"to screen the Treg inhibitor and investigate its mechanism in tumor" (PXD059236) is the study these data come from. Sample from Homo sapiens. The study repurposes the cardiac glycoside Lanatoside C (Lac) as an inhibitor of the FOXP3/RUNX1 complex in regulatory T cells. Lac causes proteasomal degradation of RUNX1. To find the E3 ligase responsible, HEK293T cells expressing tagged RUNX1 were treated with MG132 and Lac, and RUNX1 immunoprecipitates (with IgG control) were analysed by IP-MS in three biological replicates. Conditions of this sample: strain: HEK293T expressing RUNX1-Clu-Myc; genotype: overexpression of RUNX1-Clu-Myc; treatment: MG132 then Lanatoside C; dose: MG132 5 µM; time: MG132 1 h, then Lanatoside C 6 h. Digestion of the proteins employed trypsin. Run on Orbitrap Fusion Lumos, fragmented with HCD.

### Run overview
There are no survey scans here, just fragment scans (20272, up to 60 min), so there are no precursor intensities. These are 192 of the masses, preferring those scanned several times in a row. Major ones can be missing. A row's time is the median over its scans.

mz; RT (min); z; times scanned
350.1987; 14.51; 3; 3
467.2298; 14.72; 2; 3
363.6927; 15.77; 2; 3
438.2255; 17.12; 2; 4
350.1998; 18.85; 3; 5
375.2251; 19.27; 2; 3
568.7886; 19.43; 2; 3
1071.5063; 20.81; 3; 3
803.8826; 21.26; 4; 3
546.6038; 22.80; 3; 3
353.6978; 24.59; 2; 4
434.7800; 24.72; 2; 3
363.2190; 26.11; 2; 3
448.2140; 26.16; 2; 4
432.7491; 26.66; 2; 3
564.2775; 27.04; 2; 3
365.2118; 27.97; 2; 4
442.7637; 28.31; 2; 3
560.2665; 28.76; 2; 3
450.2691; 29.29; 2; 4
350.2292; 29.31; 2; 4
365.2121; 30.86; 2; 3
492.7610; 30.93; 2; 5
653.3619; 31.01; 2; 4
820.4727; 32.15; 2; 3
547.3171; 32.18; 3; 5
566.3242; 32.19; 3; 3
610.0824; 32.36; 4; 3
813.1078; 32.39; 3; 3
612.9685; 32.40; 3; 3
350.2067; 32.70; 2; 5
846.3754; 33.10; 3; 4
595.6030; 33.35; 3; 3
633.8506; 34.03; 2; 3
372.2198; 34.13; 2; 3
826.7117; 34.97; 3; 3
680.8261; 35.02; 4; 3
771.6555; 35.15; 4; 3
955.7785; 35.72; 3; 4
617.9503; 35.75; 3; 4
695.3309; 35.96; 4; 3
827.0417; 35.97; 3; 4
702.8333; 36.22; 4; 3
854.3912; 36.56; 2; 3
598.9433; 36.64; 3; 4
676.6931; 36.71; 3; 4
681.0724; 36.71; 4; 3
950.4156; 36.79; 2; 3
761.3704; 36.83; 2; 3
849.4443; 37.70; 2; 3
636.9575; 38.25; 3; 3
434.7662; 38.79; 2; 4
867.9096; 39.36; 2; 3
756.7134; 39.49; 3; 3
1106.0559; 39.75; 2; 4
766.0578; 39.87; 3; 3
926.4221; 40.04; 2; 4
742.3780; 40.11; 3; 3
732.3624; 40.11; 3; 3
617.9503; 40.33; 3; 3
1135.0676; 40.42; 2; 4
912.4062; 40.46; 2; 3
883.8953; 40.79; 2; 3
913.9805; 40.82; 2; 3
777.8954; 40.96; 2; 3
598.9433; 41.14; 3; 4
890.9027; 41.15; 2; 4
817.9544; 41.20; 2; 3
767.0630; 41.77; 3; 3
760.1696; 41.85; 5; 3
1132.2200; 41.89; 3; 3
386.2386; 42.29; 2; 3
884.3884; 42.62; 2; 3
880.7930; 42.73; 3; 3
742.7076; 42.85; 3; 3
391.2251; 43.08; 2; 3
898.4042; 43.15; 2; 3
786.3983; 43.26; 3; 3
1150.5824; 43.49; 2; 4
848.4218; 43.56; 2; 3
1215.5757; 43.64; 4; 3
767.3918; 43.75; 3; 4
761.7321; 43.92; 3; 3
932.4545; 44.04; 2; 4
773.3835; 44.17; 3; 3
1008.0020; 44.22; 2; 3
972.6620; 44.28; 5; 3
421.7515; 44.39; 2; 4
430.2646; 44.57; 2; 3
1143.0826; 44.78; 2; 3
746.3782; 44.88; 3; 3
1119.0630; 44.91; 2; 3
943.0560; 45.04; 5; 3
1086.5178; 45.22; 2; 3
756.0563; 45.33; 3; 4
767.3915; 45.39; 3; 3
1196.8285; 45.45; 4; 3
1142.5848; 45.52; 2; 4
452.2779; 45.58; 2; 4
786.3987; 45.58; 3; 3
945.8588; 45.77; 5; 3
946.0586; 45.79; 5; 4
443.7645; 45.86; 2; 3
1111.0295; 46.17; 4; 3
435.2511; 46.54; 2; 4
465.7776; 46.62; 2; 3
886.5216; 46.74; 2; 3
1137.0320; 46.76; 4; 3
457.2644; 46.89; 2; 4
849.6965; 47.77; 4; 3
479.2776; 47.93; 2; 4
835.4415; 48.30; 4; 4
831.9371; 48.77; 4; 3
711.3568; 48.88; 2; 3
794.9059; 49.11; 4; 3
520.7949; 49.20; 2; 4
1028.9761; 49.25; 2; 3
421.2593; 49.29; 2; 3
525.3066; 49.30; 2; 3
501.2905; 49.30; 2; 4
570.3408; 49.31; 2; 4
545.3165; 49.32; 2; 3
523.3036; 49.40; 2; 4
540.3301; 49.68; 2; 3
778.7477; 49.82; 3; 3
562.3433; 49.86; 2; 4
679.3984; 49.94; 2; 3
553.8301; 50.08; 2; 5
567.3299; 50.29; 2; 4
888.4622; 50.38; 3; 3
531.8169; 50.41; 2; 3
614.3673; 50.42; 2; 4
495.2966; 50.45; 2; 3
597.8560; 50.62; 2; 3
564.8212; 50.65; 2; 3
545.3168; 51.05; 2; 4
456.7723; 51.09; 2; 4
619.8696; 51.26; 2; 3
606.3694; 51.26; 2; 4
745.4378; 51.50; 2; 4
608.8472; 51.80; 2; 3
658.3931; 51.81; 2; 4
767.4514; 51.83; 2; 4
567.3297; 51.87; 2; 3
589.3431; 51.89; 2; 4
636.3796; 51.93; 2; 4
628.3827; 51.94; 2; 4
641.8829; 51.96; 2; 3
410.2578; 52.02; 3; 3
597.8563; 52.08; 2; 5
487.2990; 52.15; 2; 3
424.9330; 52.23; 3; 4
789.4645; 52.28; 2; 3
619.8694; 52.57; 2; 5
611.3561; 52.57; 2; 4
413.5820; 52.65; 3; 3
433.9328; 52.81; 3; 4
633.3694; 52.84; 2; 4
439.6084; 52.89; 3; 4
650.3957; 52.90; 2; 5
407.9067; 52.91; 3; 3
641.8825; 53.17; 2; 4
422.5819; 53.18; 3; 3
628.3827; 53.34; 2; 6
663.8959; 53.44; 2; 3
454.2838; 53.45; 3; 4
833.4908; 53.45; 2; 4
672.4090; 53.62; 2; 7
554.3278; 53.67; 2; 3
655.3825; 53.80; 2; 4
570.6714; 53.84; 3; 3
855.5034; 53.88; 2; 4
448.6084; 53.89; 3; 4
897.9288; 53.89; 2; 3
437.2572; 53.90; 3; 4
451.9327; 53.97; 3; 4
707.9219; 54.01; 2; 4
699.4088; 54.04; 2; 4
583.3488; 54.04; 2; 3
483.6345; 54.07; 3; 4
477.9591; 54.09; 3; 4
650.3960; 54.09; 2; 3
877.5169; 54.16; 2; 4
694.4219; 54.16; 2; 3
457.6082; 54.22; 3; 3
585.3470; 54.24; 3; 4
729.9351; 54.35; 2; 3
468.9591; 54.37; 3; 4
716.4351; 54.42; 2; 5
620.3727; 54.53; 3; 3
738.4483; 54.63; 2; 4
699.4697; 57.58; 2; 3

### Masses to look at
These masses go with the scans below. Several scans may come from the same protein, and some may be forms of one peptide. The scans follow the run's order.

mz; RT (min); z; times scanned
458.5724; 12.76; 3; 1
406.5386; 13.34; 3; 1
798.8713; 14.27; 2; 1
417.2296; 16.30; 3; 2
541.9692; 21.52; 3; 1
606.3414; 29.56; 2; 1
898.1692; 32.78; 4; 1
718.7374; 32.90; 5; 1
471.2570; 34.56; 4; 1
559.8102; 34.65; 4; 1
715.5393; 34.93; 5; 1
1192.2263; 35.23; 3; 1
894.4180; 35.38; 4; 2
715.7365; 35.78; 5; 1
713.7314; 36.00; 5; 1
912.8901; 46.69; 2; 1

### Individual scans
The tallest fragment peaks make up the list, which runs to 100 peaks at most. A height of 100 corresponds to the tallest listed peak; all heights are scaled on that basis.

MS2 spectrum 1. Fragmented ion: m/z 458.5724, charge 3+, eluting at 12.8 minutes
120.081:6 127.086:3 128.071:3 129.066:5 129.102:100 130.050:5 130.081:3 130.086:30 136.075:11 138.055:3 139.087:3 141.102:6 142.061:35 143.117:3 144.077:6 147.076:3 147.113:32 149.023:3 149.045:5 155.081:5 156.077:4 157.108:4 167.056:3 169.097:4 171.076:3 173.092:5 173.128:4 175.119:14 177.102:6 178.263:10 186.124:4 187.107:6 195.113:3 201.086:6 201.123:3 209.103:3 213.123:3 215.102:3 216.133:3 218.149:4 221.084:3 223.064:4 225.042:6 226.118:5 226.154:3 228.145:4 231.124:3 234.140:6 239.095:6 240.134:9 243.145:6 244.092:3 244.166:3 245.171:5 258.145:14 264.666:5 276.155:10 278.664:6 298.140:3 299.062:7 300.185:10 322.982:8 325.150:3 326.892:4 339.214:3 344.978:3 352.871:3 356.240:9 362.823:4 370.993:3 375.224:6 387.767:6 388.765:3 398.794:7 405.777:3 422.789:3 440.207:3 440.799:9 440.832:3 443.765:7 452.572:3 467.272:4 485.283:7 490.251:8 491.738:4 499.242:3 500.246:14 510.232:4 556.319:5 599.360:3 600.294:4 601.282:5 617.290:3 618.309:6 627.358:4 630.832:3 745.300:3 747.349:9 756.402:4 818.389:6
Peak identities: 147.11 (y1 +K), 276.16 (y2 +E), 375.22 (y3 +V), 490.25 (y4 +D), 618.31 (y5 +Q), 747.35 (y6 +E), 818.39 (y7 +A), 228.15 (b2 +RA), 356.24 (b3 +K), 485.28 (b4 +E), 243.15 (b4++), 556.32 (b5 +A), 278.66 (b5++), 627.36 (b6 +A), 756.40 (b7 +E), 500.25 (b9++ +QD), 129.10 (y1-H2O), 130.09 (y1-NH3), 258.15 (y2-H2O), 600.29 (y5-H2O), 601.28 (y5-NH3), 339.21 (b3-NH3), 467.27 (b4-H2O), 234.14 (b4-H2O++), 491.74 (b9-NH3++), 599.36 (a6), 452.57 (parent-H2O+++)
Candidate: RAKEAAEQDVEK
Conf.: confident
Source protein: Large ribosomal subunit protein eL13 (RPL13, P26373)

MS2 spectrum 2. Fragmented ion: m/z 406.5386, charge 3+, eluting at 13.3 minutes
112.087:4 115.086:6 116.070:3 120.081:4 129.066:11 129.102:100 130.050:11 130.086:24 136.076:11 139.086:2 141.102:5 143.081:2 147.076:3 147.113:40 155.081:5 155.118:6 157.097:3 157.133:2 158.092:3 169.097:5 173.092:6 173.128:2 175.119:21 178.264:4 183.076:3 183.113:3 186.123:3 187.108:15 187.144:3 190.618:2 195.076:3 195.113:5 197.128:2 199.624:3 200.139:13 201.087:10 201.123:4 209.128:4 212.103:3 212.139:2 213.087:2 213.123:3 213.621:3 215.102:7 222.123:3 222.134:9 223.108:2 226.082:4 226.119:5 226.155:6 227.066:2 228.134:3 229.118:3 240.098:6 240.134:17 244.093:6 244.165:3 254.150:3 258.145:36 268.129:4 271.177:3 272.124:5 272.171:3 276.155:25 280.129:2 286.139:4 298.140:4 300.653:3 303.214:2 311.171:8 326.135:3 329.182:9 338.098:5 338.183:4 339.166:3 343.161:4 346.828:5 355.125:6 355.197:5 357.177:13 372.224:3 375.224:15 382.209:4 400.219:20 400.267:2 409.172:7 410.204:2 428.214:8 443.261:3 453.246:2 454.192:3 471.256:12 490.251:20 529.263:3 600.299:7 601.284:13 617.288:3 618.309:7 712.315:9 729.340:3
Compared with scan 1, this peptide measures about 156.10 Da lighter. Recurring here: that scan's y1, y2, y3, y4 and y5. Shifted by that mass: scan 1's b3 to 200.14 (b2 here), b4 to 329.18 (b3 here), b5 to 400.22 (b4 here), b6 to 471.26 (b5 here), b7 to 600.30 (b6 here).
Peak identities: 147.11 (y1 +K), 276.16 (y2 +E), 375.22 (y3 +V), 490.25 (y4 +D), 618.31 (y5 +Q), 200.14 (b2 +AK), 329.18 (b3 +E), 400.22 (b4 +A), 471.26 (b5 +A), 600.30 (b6 +E), 300.65 (b6++), 129.10 (y1-H2O), 130.09 (y1-NH3), 258.15 (y2-H2O), 601.28 (y5-NH3), 729.34 (y6-H2O), 183.11 (b2-NH3), 311.17 (b3-H2O), 382.21 (b4-H2O), 453.25 (b5-H2O), 372.22 (a4), 443.26 (a5), 272.12 (EAA internal), 343.16 (QDV internal)
Candidate: AKEAAEQDVEK
Conf.: confident
Source protein: Large ribosomal subunit protein eL13 (RPL13, P26373)

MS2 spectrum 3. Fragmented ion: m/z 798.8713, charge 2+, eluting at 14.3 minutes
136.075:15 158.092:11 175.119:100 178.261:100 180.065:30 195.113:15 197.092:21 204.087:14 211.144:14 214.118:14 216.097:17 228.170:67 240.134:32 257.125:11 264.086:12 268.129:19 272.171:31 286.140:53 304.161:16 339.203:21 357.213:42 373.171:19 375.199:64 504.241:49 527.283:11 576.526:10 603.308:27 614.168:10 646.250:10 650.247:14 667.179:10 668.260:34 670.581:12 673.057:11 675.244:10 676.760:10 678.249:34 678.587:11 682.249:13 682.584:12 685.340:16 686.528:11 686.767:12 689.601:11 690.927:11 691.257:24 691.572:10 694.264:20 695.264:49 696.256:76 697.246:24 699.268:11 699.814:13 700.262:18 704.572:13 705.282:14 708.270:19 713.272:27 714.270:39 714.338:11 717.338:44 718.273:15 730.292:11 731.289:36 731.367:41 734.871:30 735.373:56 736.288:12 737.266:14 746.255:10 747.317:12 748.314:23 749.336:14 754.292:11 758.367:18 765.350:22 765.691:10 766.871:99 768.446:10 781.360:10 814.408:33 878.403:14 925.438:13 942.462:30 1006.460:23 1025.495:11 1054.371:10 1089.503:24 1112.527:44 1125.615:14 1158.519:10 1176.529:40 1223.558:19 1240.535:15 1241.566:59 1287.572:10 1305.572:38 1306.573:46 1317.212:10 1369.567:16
Peak identities: 175.12 (y1 +R), 304.16 (y2 +E), 375.20 (y3 +A), 504.24 (y4 +E), 603.31 (y5 +V), 731.37 (y6 +Q), 878.40 (y7 +M[Oxidation]), 1006.46 (y8 +Q), 1240.54 (y10 +SM[Oxidation]), 1369.57 (y11 +E), 749.34 (y12++ +K), 228.17 (b2 +VK), 357.21 (b3 +E), 158.09 (y1-NH3), 714.34 (y6-NH3), 814.41 (y7-CH4SO), 942.46 (y8-CH4SO), 1089.50 (y9-CH4SO), 1176.53 (y10-CH4SO), 1305.57 (y11-CH4SO), 717.34 (y12-CH4SO++), 211.14 (b2-NH3), 339.20 (b3-H2O), 527.28 (b5-CH4SO), 766.87 (parent-CH4SO++), 1306.57 (y11-CH4SO M+1)
Candidate: VKESM[Oxidation]QM[Oxidation]QVEAER
Conf.: confident
Source protein: Stomatin-like protein 2, mitochondrial (STOML2, Q9UJZ1)

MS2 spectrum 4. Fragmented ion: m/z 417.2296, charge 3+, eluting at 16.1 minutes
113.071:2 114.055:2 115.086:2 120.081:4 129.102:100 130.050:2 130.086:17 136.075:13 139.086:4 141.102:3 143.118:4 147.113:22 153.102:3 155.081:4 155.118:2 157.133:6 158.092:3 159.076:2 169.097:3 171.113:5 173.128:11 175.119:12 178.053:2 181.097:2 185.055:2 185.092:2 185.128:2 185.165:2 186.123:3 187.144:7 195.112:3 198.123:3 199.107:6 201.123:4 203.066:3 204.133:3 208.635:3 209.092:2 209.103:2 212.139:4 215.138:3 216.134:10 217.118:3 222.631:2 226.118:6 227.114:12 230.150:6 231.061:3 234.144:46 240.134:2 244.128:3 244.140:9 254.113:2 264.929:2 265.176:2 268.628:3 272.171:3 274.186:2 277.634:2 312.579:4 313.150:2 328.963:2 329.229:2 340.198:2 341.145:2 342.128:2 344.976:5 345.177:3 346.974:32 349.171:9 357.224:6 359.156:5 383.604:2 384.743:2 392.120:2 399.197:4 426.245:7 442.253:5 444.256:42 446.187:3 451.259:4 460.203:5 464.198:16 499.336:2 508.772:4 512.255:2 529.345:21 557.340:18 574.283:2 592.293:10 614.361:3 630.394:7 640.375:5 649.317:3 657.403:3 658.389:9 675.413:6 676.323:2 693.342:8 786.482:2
Peak identities: 147.11 (y1 +K), 234.14 (y2 +S), 349.17 (y3 +D), 464.20 (y4 +N[Deamidated]), 592.29 (y5 +K), 186.12 (b3++ +TRL), 658.39 (b6 +SIS), 786.48 (b7 +K), 451.26 (b8++ +N[Deamidated]), 508.77 (b9++ +D), 129.10 (y1-H2O), 130.09 (y1-NH3), 216.13 (y2-H2O), 217.12 (y2-NH3), 446.19 (y4-H2O), 574.28 (y5-H2O), 640.38 (b6-H2O), 384.74 (b7-H2O++), 442.25 (b8-H2O++), 630.39 (a6), 357.22 (RLS internal), 359.16 (KN[Deamidated]D internal)
Candidate: TRLSISKN[Deamidated]DSK
Conf.: confident
Source protein: Immunoglobulin mu heavy chain (P0DOX6)

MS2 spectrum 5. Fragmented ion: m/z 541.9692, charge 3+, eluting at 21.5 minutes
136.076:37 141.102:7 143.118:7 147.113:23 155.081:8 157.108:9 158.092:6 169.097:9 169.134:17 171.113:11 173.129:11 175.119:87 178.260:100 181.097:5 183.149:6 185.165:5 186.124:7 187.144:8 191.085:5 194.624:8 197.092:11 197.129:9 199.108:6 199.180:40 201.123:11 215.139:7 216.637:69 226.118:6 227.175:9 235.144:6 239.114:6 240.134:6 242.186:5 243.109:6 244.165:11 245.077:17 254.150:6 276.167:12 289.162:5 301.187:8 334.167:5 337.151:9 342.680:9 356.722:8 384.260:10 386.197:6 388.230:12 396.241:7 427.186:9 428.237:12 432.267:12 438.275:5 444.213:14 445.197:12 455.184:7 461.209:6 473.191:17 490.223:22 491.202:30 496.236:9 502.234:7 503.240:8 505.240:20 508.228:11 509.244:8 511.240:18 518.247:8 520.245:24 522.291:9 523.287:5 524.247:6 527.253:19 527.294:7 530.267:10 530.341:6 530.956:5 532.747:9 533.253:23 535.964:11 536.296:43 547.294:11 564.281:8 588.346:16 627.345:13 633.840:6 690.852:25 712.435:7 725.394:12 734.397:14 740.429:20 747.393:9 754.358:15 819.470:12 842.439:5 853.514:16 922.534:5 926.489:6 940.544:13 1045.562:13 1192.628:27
Peak identities: 175.12 (y1 +R), 432.27 (y3 +TR), 216.64 (y3++), 547.29 (y4 +D), 342.68 (y5++ +H), 386.20 (y6++ +S), 428.24 (y10+++), 227.18 (b2 +LI), 627.35 (b5 +DRE), 740.43 (b6 +I), 853.51 (b7 +I), 940.54 (b8 +S), 1192.63 (b10 +HD), 725.39 (b12++ +TR), 157.11 (y1-H2O), 158.09 (y1-NH3), 530.27 (y4-NH3), 334.17 (y5-NH3++), 754.36 (y6-NH3), 690.85 (y11-NH3++), 747.39 (y12-NH3++), 922.53 (b8-H2O), 199.18 (a2), 712.44 (a6), 535.96 (parent-H2O+++), 536.30 (parent-NH3+++)
Candidate: LIDREIISHDTRR
Conf.: confident
Source protein: NADH-cytochrome b5 reductase 3 (CYB5R3, P00387)

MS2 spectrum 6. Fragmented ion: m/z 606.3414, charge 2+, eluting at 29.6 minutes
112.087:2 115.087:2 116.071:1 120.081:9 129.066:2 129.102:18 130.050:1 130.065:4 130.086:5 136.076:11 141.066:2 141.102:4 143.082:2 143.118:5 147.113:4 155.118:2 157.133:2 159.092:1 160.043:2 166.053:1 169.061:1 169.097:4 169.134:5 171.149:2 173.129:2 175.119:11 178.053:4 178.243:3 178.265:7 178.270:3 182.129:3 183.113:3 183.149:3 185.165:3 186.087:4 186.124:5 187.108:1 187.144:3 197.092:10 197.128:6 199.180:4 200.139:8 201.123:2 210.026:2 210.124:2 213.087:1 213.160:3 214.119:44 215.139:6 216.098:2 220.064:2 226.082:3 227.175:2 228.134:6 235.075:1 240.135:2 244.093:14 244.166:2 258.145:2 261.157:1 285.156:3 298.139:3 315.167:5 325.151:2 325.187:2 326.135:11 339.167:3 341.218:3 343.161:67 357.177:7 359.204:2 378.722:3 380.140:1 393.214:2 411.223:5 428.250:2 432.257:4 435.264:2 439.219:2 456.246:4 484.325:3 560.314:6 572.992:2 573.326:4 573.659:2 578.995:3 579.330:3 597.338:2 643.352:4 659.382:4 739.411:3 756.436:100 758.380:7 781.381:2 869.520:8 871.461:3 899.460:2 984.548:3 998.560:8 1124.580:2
Peak identities: no ion series assigned
Candidate: no confident match

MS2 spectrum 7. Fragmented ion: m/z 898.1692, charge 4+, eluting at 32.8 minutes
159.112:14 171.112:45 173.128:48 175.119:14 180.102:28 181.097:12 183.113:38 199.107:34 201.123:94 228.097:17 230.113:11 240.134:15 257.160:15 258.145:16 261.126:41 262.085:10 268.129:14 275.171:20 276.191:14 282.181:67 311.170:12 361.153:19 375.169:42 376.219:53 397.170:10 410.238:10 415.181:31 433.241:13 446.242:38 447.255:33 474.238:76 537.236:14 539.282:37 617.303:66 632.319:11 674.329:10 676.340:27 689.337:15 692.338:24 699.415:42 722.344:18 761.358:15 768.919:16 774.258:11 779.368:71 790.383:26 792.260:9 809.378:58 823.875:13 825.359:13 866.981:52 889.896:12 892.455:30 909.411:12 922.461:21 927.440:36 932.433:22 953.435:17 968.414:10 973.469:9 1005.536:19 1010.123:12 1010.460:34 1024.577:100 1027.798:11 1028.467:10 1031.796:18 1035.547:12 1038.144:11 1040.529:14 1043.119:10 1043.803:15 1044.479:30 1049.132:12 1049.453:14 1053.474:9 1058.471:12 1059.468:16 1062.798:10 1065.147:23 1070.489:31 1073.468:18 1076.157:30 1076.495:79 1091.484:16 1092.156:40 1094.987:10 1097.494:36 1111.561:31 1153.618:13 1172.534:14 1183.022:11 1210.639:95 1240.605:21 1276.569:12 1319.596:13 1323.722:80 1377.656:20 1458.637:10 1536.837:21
Peak identities: 275.17 (y2 +QK), 376.22 (y3 +T), 539.28 (y4 +Y), 676.34 (y5 +H), 790.38 (y6 +N), 927.44 (y7 +H), 1040.53 (y8 +L), 1111.56 (y9 +A), 1240.61 (y10 +E), 1377.66 (y11 +H), 689.34 (y11++), 1065.15 (y26+++), 1097.49 (y27+++ +P), 201.12 (b2 +LS), 932.43 (b8), 257.16 (y2-H2O), 258.15 (y2-NH3), 180.10 (y3-NH3++), 183.11 (b2-H2O), 282.18 (b3-H2O), 809.38 (b14-NH3++), 173.13 (a2), 415.18 (PTSE internal)
Candidate: LSVPTSEW[Dioxidation]QRGDVFTC[Carbamidomethyl]SVMHEALHNHYTQK
Conf.: doubtful
Alternative assignments: LSVPTSEWQRGDVFTC[Carbamidomethyl]SVM[Dioxidation]HEALHNHYTQK [doubtful]

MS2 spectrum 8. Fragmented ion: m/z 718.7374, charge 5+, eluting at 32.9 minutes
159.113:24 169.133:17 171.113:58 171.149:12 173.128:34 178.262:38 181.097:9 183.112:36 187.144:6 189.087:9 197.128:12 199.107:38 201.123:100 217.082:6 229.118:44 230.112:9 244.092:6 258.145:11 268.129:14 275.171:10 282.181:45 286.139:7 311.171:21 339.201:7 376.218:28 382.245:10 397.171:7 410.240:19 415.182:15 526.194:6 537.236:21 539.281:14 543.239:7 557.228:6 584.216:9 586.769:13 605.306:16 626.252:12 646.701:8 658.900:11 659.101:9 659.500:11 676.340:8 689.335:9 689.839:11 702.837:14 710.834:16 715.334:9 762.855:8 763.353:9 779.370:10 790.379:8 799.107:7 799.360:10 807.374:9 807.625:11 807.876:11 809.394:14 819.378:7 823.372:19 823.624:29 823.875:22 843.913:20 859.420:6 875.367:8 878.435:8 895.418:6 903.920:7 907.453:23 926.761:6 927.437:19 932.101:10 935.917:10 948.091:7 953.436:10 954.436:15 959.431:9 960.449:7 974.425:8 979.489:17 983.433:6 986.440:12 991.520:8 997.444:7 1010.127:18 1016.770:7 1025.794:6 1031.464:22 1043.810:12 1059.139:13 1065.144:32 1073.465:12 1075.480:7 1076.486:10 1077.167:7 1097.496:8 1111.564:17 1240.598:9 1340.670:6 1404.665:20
Peak identities: 275.17 (y2 +QK), 376.22 (y3 +T), 539.28 (y4 +Y), 676.34 (y5 +H), 790.38 (y6 +N), 927.44 (y7 +H), 1111.56 (y9 +AL), 1240.60 (y10 +E), 689.34 (y11++ +H), 959.43 (y23+++), 1031.46 (y25+++ +SE), 1065.14 (y26+++ +T), 1097.50 (y27+++ +P), 658.90 (y27^5), 201.12 (b2 +LS), 258.15 (y2-NH3), 183.11 (b2-H2O), 282.18 (b3-H2O), 859.42 (b15-H2O++), 983.43 (b17-NH3++), 173.13 (a2), 715.33 (parent-NH3^5), 268.13 (PTS-H2O internal), 286.14 (PTS internal), 415.18 (PTSE internal), 659.10 (y27^5 M+1), 689.84 (y11++ M+1)
Candidate: LSVPTSEW[Dioxidation]QRGDVFTC[Carbamidomethyl]SVMHEALHNHYTQK
Conf.: doubtful
Alternative assignments: LSVPTSEWQRGDVFTC[Carbamidomethyl]SVM[Dioxidation]HEALHNHYTQK [doubtful]

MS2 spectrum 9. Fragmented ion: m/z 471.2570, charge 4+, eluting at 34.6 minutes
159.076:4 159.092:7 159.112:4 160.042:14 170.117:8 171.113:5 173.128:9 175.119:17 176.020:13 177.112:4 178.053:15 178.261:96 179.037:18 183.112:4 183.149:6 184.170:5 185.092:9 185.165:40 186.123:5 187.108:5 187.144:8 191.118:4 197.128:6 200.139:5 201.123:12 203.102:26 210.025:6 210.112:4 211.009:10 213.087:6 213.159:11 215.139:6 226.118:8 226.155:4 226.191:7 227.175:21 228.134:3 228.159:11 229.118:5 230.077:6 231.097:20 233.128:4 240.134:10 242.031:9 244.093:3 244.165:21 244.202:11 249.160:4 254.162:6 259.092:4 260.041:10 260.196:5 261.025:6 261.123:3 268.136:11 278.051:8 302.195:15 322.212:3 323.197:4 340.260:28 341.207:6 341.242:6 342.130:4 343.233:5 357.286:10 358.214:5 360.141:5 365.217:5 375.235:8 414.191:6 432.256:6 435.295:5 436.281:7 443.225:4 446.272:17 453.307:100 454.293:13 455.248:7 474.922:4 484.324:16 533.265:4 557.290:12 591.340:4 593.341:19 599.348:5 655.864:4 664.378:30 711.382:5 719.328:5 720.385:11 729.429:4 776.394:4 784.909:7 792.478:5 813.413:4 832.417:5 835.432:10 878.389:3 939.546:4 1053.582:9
Peak identities: 175.12 (y1 +R), 375.24 (y3 +SL), 446.27 (y4 +A), 593.34 (y5 +F), 664.38 (y6 +A), 792.48 (y7 +K), 939.55 (y8 +F), 1053.58 (y9 +N), 591.34 (y10++ +K), 655.86 (y11++ +E), 720.39 (y12++ +E), 784.91 (y13++ +E), 835.43 (y14++ +T), 557.29 (y14+++), 213.16 (b2 +VI), 711.38 (y12-H2O++), 776.39 (y13-NH3++), 185.17 (a2), 342.13 (TEE-H2O internal), 360.14 (TEE internal)
Candidate: VITEEEKNFKAFASLR
Conf.: confident
Source protein: Large ribosomal subunit protein eL13 (RPL13, P26373)

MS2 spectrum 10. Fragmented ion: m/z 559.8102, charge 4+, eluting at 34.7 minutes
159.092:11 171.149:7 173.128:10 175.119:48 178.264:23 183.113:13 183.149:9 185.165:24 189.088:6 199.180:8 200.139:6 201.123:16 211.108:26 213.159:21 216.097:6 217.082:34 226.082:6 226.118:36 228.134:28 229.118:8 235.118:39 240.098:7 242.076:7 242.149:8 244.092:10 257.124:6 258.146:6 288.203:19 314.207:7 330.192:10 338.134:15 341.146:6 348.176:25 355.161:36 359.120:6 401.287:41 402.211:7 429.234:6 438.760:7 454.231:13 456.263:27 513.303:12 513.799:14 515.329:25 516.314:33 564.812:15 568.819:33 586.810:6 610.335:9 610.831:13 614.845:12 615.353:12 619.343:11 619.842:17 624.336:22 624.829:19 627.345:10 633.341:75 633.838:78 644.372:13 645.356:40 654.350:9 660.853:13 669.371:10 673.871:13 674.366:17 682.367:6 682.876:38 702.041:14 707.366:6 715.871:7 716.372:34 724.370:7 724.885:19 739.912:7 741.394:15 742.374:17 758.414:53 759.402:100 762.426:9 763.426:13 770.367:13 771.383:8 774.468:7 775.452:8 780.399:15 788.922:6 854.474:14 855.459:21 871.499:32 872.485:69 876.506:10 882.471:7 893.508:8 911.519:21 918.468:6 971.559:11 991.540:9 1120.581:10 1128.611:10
Peak identities: 175.12 (y1 +R), 288.20 (y2 +L), 401.29 (y3 +L), 516.31 (y4 +N[Deamidated]), 645.36 (y5 +E), 759.40 (y6 +N), 872.49 (y7 +L), 971.56 (y8 +V), 235.12 (b2 +HP), 911.52 (b8), 456.26 (b8++), 568.82 (b10++ +PQ), 633.34 (b11++ +E), 682.88 (b12++ +V), 918.47 (b16++), 627.35 (y5-H2O), 741.39 (y6-H2O), 742.37 (y6-NH3), 854.47 (y7-H2O), 855.46 (y7-NH3), 654.35 (y11-H2O++), 330.19 (b3-H2O), 893.51 (b8-H2O), 991.54 (b9-NH3), 624.34 (b11-H2O++), 624.83 (b11-NH3++), 673.87 (b12-H2O++), 674.37 (b12-NH3++), 185.17 (VL-CO internal), 200.14 (LN-CO internal), 201.12 (EV-CO internal), 211.11 (EV-H2O internal), 213.16 (VL internal), 216.10 (NE-CO internal), 226.08 (NE-H2O internal), 226.12 (PQ internal), 228.13 (LN internal), 229.12 (EV internal), 244.09 (NE internal), 355.16 (PQE internal), 359.12 (NEN[Deamidated] internal), 454.23 (PQEV internal), 633.84 (b11++ M+1)
Candidate: HPIKHQGLPQEVLNEN[Deamidated]LLR
Conf.: fairly confident
Alternative assignments: HPIKHQGLPQEVLN[Deamidated]ENLLR [doubtful]
Source protein: Alpha-S1-casein (CSN1S1, P02662, Bos taurus), a common contaminant

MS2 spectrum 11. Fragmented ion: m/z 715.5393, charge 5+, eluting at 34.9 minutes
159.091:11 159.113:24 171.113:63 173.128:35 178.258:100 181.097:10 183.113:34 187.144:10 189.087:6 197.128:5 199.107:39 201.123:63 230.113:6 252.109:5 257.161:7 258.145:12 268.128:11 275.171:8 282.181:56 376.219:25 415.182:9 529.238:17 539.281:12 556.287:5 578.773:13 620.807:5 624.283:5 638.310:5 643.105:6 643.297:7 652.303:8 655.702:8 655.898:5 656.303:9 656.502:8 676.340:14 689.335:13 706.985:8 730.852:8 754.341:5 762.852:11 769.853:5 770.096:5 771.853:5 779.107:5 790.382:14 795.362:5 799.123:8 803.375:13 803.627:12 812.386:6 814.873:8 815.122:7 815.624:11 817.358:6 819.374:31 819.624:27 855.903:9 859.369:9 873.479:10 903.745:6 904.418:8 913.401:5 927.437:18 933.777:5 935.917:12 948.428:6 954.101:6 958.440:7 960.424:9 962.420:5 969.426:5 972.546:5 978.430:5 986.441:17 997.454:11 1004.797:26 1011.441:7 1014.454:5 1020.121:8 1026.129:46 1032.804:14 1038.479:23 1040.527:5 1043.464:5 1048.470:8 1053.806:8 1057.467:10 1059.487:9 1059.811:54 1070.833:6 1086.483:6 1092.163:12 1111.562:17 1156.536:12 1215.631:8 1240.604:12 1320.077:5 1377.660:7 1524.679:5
Peak identities: 275.17 (y2 +QK), 376.22 (y3 +T), 539.28 (y4 +Y), 676.34 (y5 +H), 790.38 (y6 +N), 927.44 (y7 +H), 1040.53 (y8 +L), 1111.56 (y9 +A), 556.29 (y9++), 1240.60 (y10 +E), 620.81 (y10++), 1377.66 (y11 +H), 689.34 (y11++), 762.85 (y12++ +M[Oxidation]), 812.39 (y13++ +V), 855.90 (y14++ +S), 935.92 (y15++ +C[Carbamidomethyl]), 624.28 (y15+++), 986.44 (y16++ +T), 706.99 (y17+++ +F), 954.10 (y23+++), 1026.13 (y25+++ +SE), 1059.81 (y26+++ +T), 1092.16 (y27+++ +P), 655.70 (y27^5), 201.12 (b2 +LS), 257.16 (y2-H2O), 258.15 (y2-NH3), 730.85 (y12-CH4SO++), 754.34 (y12-NH3++), 803.38 (y13-H2O++), 183.11 (b2-H2O), 282.18 (b3-H2O), 173.13 (a2), 171.11 (PT-CO internal), 181.10 (PT-H2O internal), 189.09 (TS internal), 197.13 (VP internal), 199.11 (PT internal), 230.11 (TQ internal), 252.11 (HN internal), 415.18 (PTSE internal), 159.09 (imm. W), 655.90 (y27^5 M+1)
Candidate: LSVPTSEWQRGDVFTC[Carbamidomethyl]SVM[Oxidation]HEALHNHYTQK
Conf.: confident

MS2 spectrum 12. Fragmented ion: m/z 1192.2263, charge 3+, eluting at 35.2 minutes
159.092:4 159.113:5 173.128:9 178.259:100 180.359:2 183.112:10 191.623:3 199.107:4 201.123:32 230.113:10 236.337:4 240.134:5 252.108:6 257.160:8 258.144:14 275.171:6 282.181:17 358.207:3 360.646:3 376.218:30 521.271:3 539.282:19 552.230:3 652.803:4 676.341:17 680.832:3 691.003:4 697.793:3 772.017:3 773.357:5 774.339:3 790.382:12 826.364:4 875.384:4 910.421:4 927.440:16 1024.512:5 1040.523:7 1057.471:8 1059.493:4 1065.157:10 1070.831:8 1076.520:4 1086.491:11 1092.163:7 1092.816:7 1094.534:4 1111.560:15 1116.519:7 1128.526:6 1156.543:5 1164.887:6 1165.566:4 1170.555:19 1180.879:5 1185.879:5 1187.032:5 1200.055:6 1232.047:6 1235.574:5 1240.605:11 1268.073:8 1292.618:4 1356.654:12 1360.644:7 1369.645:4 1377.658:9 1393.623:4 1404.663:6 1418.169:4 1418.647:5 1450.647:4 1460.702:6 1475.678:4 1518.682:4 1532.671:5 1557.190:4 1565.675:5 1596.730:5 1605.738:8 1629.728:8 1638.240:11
Peak identities: 275.17 (y2 +QK), 376.22 (y3 +T), 539.28 (y4 +Y), 676.34 (y5 +H), 790.38 (y6 +N), 927.44 (y7 +H), 1040.52 (y8 +L), 1111.56 (y9 +A), 1240.61 (y10 +E), 1377.66 (y11 +H), 1092.16 (y27+++), 201.12 (b2 +LS), 1356.65 (b12), 1232.05 (b21++), 257.16 (y2-H2O), 258.14 (y2-NH3), 358.21 (y3-H2O), 521.27 (y4-H2O), 773.36 (y6-NH3), 910.42 (y7-NH3), 1094.53 (y9-NH3), 1360.64 (y11-NH3), 1460.70 (y12-CH4SO), 183.11 (b2-H2O), 282.18 (b3-H2O), 173.13 (a2), 1170.56 (parent-CH4SO+++), 1185.88 (parent-H2O+++), 199.11 (PT internal), 230.11 (TQ internal), 252.11 (HN internal), 552.23 (HNHY internal), 159.09 (imm. W)
Candidate: LSVPTSEWQRGDVFTC[Carbamidomethyl]SVM[Oxidation]HEALHNHYTQK via the M+1 peak
Conf.: fairly confident

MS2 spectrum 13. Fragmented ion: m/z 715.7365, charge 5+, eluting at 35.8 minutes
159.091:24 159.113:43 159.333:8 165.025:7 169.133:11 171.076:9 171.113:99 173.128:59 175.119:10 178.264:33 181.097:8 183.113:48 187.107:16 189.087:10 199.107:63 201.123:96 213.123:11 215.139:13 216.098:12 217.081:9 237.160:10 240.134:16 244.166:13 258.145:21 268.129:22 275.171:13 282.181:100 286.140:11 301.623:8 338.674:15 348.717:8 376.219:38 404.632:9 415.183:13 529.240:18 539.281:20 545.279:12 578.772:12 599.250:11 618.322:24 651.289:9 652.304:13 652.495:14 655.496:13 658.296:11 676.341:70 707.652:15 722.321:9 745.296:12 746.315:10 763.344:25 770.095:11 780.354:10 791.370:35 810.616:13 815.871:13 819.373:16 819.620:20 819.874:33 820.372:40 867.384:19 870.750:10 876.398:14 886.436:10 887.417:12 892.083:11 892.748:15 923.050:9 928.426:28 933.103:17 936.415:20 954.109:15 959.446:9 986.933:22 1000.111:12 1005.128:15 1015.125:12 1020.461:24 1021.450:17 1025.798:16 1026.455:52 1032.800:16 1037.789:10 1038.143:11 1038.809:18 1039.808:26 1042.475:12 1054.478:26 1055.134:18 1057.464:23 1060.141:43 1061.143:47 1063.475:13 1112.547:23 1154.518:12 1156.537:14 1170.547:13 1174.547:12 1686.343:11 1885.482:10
Against scan 11, the neutral mass is about 0.99 Da heavier. The peaks in common include scan 11's b2, y2, y3, y4 and y5. Moved by the same mass, divided by the ion's charge: that scan's y6 to 791.37, y7 to 928.43, y9 to 1112.55, y12++ to 763.34, y15++ to 936.42.
Peak identities: 275.17 (y2 +QK), 376.22 (y3 +T), 539.28 (y4 +Y), 676.34 (y5 +H), 338.67 (y5++), 791.37 (y6 +N[Deamidated]), 928.43 (y7 +H), 1112.55 (y9 +AL), 763.34 (y12++ +M[Oxidation]HE), 936.42 (y15++ +C[Carbamidomethyl]SV), 986.93 (y16++ +T), 658.30 (y16+++), 1026.46 (y25+++), 1060.14 (y26+++ +T), 1154.52 (y29+++ +SVP), 201.12 (b2 +LS), 258.15 (y2-NH3), 183.11 (b2-H2O), 282.18 (b3-H2O), 173.13 (a2), 268.13 (PTS-H2O internal), 286.14 (PTS internal), 415.18 (PTSE internal), 159.09 (imm. W)
Candidate: LSVPTSEWQRGDVFTC[Carbamidomethyl]SVM[Oxidation]HEALHN[Deamidated]HYTQK
Conf.: fairly confident

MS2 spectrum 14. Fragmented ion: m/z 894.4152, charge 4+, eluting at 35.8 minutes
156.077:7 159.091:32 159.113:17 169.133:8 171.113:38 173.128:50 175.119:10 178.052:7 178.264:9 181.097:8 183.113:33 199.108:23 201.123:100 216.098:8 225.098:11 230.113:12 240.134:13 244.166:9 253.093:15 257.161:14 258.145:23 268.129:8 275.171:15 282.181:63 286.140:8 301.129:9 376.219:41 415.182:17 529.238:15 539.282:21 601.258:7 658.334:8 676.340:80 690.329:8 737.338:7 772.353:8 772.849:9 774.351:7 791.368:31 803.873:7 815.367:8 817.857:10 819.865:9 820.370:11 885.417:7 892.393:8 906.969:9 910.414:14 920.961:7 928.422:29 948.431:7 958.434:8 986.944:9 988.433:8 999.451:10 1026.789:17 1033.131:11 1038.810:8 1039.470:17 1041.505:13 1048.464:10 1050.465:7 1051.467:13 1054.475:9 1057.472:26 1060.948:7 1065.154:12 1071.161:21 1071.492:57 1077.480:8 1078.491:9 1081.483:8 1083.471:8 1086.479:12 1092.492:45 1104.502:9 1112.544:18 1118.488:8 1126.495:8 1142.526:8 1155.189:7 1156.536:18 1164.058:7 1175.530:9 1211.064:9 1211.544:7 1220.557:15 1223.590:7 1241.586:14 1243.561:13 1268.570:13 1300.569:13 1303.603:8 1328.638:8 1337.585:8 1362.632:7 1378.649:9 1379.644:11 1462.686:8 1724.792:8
The same neutral mass as scan 13, in a different charge state and at about the same time. Recurring here: that scan's b2, y2, y3, y4, y5, y6, y7 and y9.
Peak identities: 275.17 (y2 +QK), 376.22 (y3 +T), 539.28 (y4 +Y), 676.34 (y5 +H), 791.37 (y6 +N[Deamidated]), 928.42 (y7 +H), 1041.51 (y8 +L), 1112.54 (y9 +A), 1241.59 (y10 +E), 1378.65 (y11 +H), 1092.49 (y27+++), 201.12 (b2 +LS), 257.16 (y2-H2O), 258.15 (y2-NH3), 658.33 (y5-H2O), 910.41 (y7-H2O), 1223.59 (y10-H2O), 803.87 (y13-H2O++), 1051.47 (y17-H2O++), 183.11 (b2-H2O), 282.18 (b3-H2O), 173.13 (a2), 171.11 (PT-CO internal), 181.10 (PT-H2O internal), 199.11 (PT internal), 225.10 (HN[Deamidated]-CO internal), 230.11 (TQ internal), 253.09 (HN[Deamidated] internal), 268.13 (PTS-H2O internal), 286.14 (PTS internal), 301.13 (HY internal), 415.18 (PTSE internal), 601.26 (PTSEW internal), 159.09 (imm. W), 1379.64 (y11 M+1)
Candidate: LSVPTSEWQRGDVFTC[Carbamidomethyl]SVM[Oxidation]HEALHN[Deamidated]HYTQK
Conf.: leaning
Alternative assignments: LSVPTSEW[Oxidation]QRGDVFTC[Carbamidomethyl]SVMHEALHN[Deamidated]HYTQK [doubtful]

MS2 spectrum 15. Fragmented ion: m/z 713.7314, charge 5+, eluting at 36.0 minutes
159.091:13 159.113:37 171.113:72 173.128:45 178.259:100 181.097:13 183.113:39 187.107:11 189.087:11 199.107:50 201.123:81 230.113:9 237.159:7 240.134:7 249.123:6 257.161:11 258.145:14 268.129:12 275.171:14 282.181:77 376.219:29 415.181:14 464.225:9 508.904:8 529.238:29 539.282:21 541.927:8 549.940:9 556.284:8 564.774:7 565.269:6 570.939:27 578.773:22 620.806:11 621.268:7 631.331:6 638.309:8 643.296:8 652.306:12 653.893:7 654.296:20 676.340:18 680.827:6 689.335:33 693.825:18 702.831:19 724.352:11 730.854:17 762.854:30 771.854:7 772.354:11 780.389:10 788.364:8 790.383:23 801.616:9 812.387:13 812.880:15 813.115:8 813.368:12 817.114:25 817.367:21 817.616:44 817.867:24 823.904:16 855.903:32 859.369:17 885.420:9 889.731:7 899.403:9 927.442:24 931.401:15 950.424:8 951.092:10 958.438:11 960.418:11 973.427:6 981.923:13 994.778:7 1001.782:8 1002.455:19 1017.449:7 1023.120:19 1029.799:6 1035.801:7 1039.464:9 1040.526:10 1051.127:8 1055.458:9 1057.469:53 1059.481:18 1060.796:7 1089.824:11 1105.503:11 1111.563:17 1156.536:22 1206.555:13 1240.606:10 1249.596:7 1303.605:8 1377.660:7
Relative to scan 11, this peptide measures about 9.04 Da lighter. Shared peaks include scan 11's y9++, y10, y10++, y11, y11++, y12++, y13++ and y14++. Moved by the same mass, divided by the ion's charge: scan 11's y15++ to 931.40, y15+++ to 621.27, y16++ to 981.92, y23+++ to 951.09, y25+++ to 1023.12.
Peak identities: 275.17 (y2 +QK), 376.22 (y3 +T), 539.28 (y4 +Y), 676.34 (y5 +H), 790.38 (y6 +N), 927.44 (y7 +H), 464.23 (y7++), 1040.53 (y8 +L), 1111.56 (y9 +A), 556.28 (y9++), 1240.61 (y10 +E), 620.81 (y10++), 1377.66 (y11 +H), 689.34 (y11++), 762.85 (y12++ +M[Oxidation]), 508.90 (y12+++), 812.39 (y13++ +V), 541.93 (y13+++), 855.90 (y14++ +S), 570.94 (y14+++), 931.40 (y15++ +C[Trioxidation]), 621.27 (y15+++), 981.92 (y16++ +T), 1055.46 (y17++ +F), 951.09 (y23+++), 1023.12 (y25+++ +SE), 653.89 (y27^5 +PT), 201.12 (b2 +LS), 257.16 (y2-H2O), 258.15 (y2-NH3), 680.83 (y11-NH3++), 730.85 (y12-CH4SO++), 780.39 (y13-CH4SO++), 823.90 (y14-CH4SO++), 899.40 (y15-CH4SO++), 183.11 (b2-H2O), 282.18 (b3-H2O), 173.13 (a2), 415.18 (PTSE internal), 159.09 (imm. W)
Candidate: LSVPTSEWQRGDVFTC[Trioxidation]SVM[Oxidation]HEALHNHYTQK
Conf.: fairly confident

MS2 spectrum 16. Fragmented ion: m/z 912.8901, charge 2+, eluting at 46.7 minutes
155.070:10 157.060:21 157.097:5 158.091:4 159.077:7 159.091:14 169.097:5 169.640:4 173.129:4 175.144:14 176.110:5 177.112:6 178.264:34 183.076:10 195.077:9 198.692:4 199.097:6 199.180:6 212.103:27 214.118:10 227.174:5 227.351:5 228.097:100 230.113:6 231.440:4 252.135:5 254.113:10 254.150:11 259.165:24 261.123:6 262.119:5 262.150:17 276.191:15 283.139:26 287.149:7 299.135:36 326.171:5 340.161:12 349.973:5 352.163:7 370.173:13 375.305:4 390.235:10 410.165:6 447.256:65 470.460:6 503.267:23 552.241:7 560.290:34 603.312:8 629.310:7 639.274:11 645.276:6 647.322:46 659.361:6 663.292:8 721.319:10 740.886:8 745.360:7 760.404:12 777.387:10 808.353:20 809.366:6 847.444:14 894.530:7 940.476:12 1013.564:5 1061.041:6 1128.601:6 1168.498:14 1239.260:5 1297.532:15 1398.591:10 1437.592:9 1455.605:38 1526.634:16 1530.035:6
Peak identities: no ion series assigned
Candidate: not identified

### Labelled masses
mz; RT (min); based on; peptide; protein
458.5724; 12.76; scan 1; RAKEAAEQDVEK; RPL13
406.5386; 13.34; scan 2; AKEAAEQDVEK; RPL13
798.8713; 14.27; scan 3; VKESM[Oxidation]QM[Oxidation]QVEAER; STOML2
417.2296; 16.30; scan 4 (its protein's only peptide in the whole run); TRLSISKN[Deamidated]DSK; Immunoglobulin mu heavy chain (P0DOX6) (rests on one peptide)
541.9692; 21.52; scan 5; LIDREIISHDTRR; CYB5R3
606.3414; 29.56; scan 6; unassigned; -
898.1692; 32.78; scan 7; LSVPTSEW[Dioxidation]QRGDVFTC[Carbamidomethyl]SVMHEALHNHYTQK (only a guess); -
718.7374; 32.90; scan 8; LSVPTSEW[Dioxidation]QRGDVFTC[Carbamidomethyl]SVMHEALHNHYTQK (only a guess); -
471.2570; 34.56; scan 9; VITEEEKNFKAFASLR; RPL13
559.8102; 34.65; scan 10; HPIKHQGLPQEVLNEN[Deamidated]LLR (site uncertain); CSN1S1 of Bos taurus, a contaminant
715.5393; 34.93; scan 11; LSVPTSEWQRGDVFTC[Carbamidomethyl]SVM[Oxidation]HEALHNHYTQK; -
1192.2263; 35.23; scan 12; LSVPTSEWQRGDVFTC[Carbamidomethyl]SVM[Oxidation]HEALHNHYTQK via the M+1 peak; -
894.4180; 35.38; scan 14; LSVPTSEWQRGDVFTC[Carbamidomethyl]SVM[Oxidation]HEALHN[Deamidated]HYTQK (site uncertain); -
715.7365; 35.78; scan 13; LSVPTSEWQRGDVFTC[Carbamidomethyl]SVM[Oxidation]HEALHN[Deamidated]HYTQK; -
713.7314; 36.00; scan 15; LSVPTSEWQRGDVFTC[Trioxidation]SVM[Oxidation]HEALHNHYTQK; -
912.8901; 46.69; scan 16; unassigned; -

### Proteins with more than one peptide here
- Scans 1, 2 and 9: 3 peptides of Large ribosomal subunit protein eL13 (RPL13, P26373). These scans cover residues 168-183 and 198-209 of its 211 residues.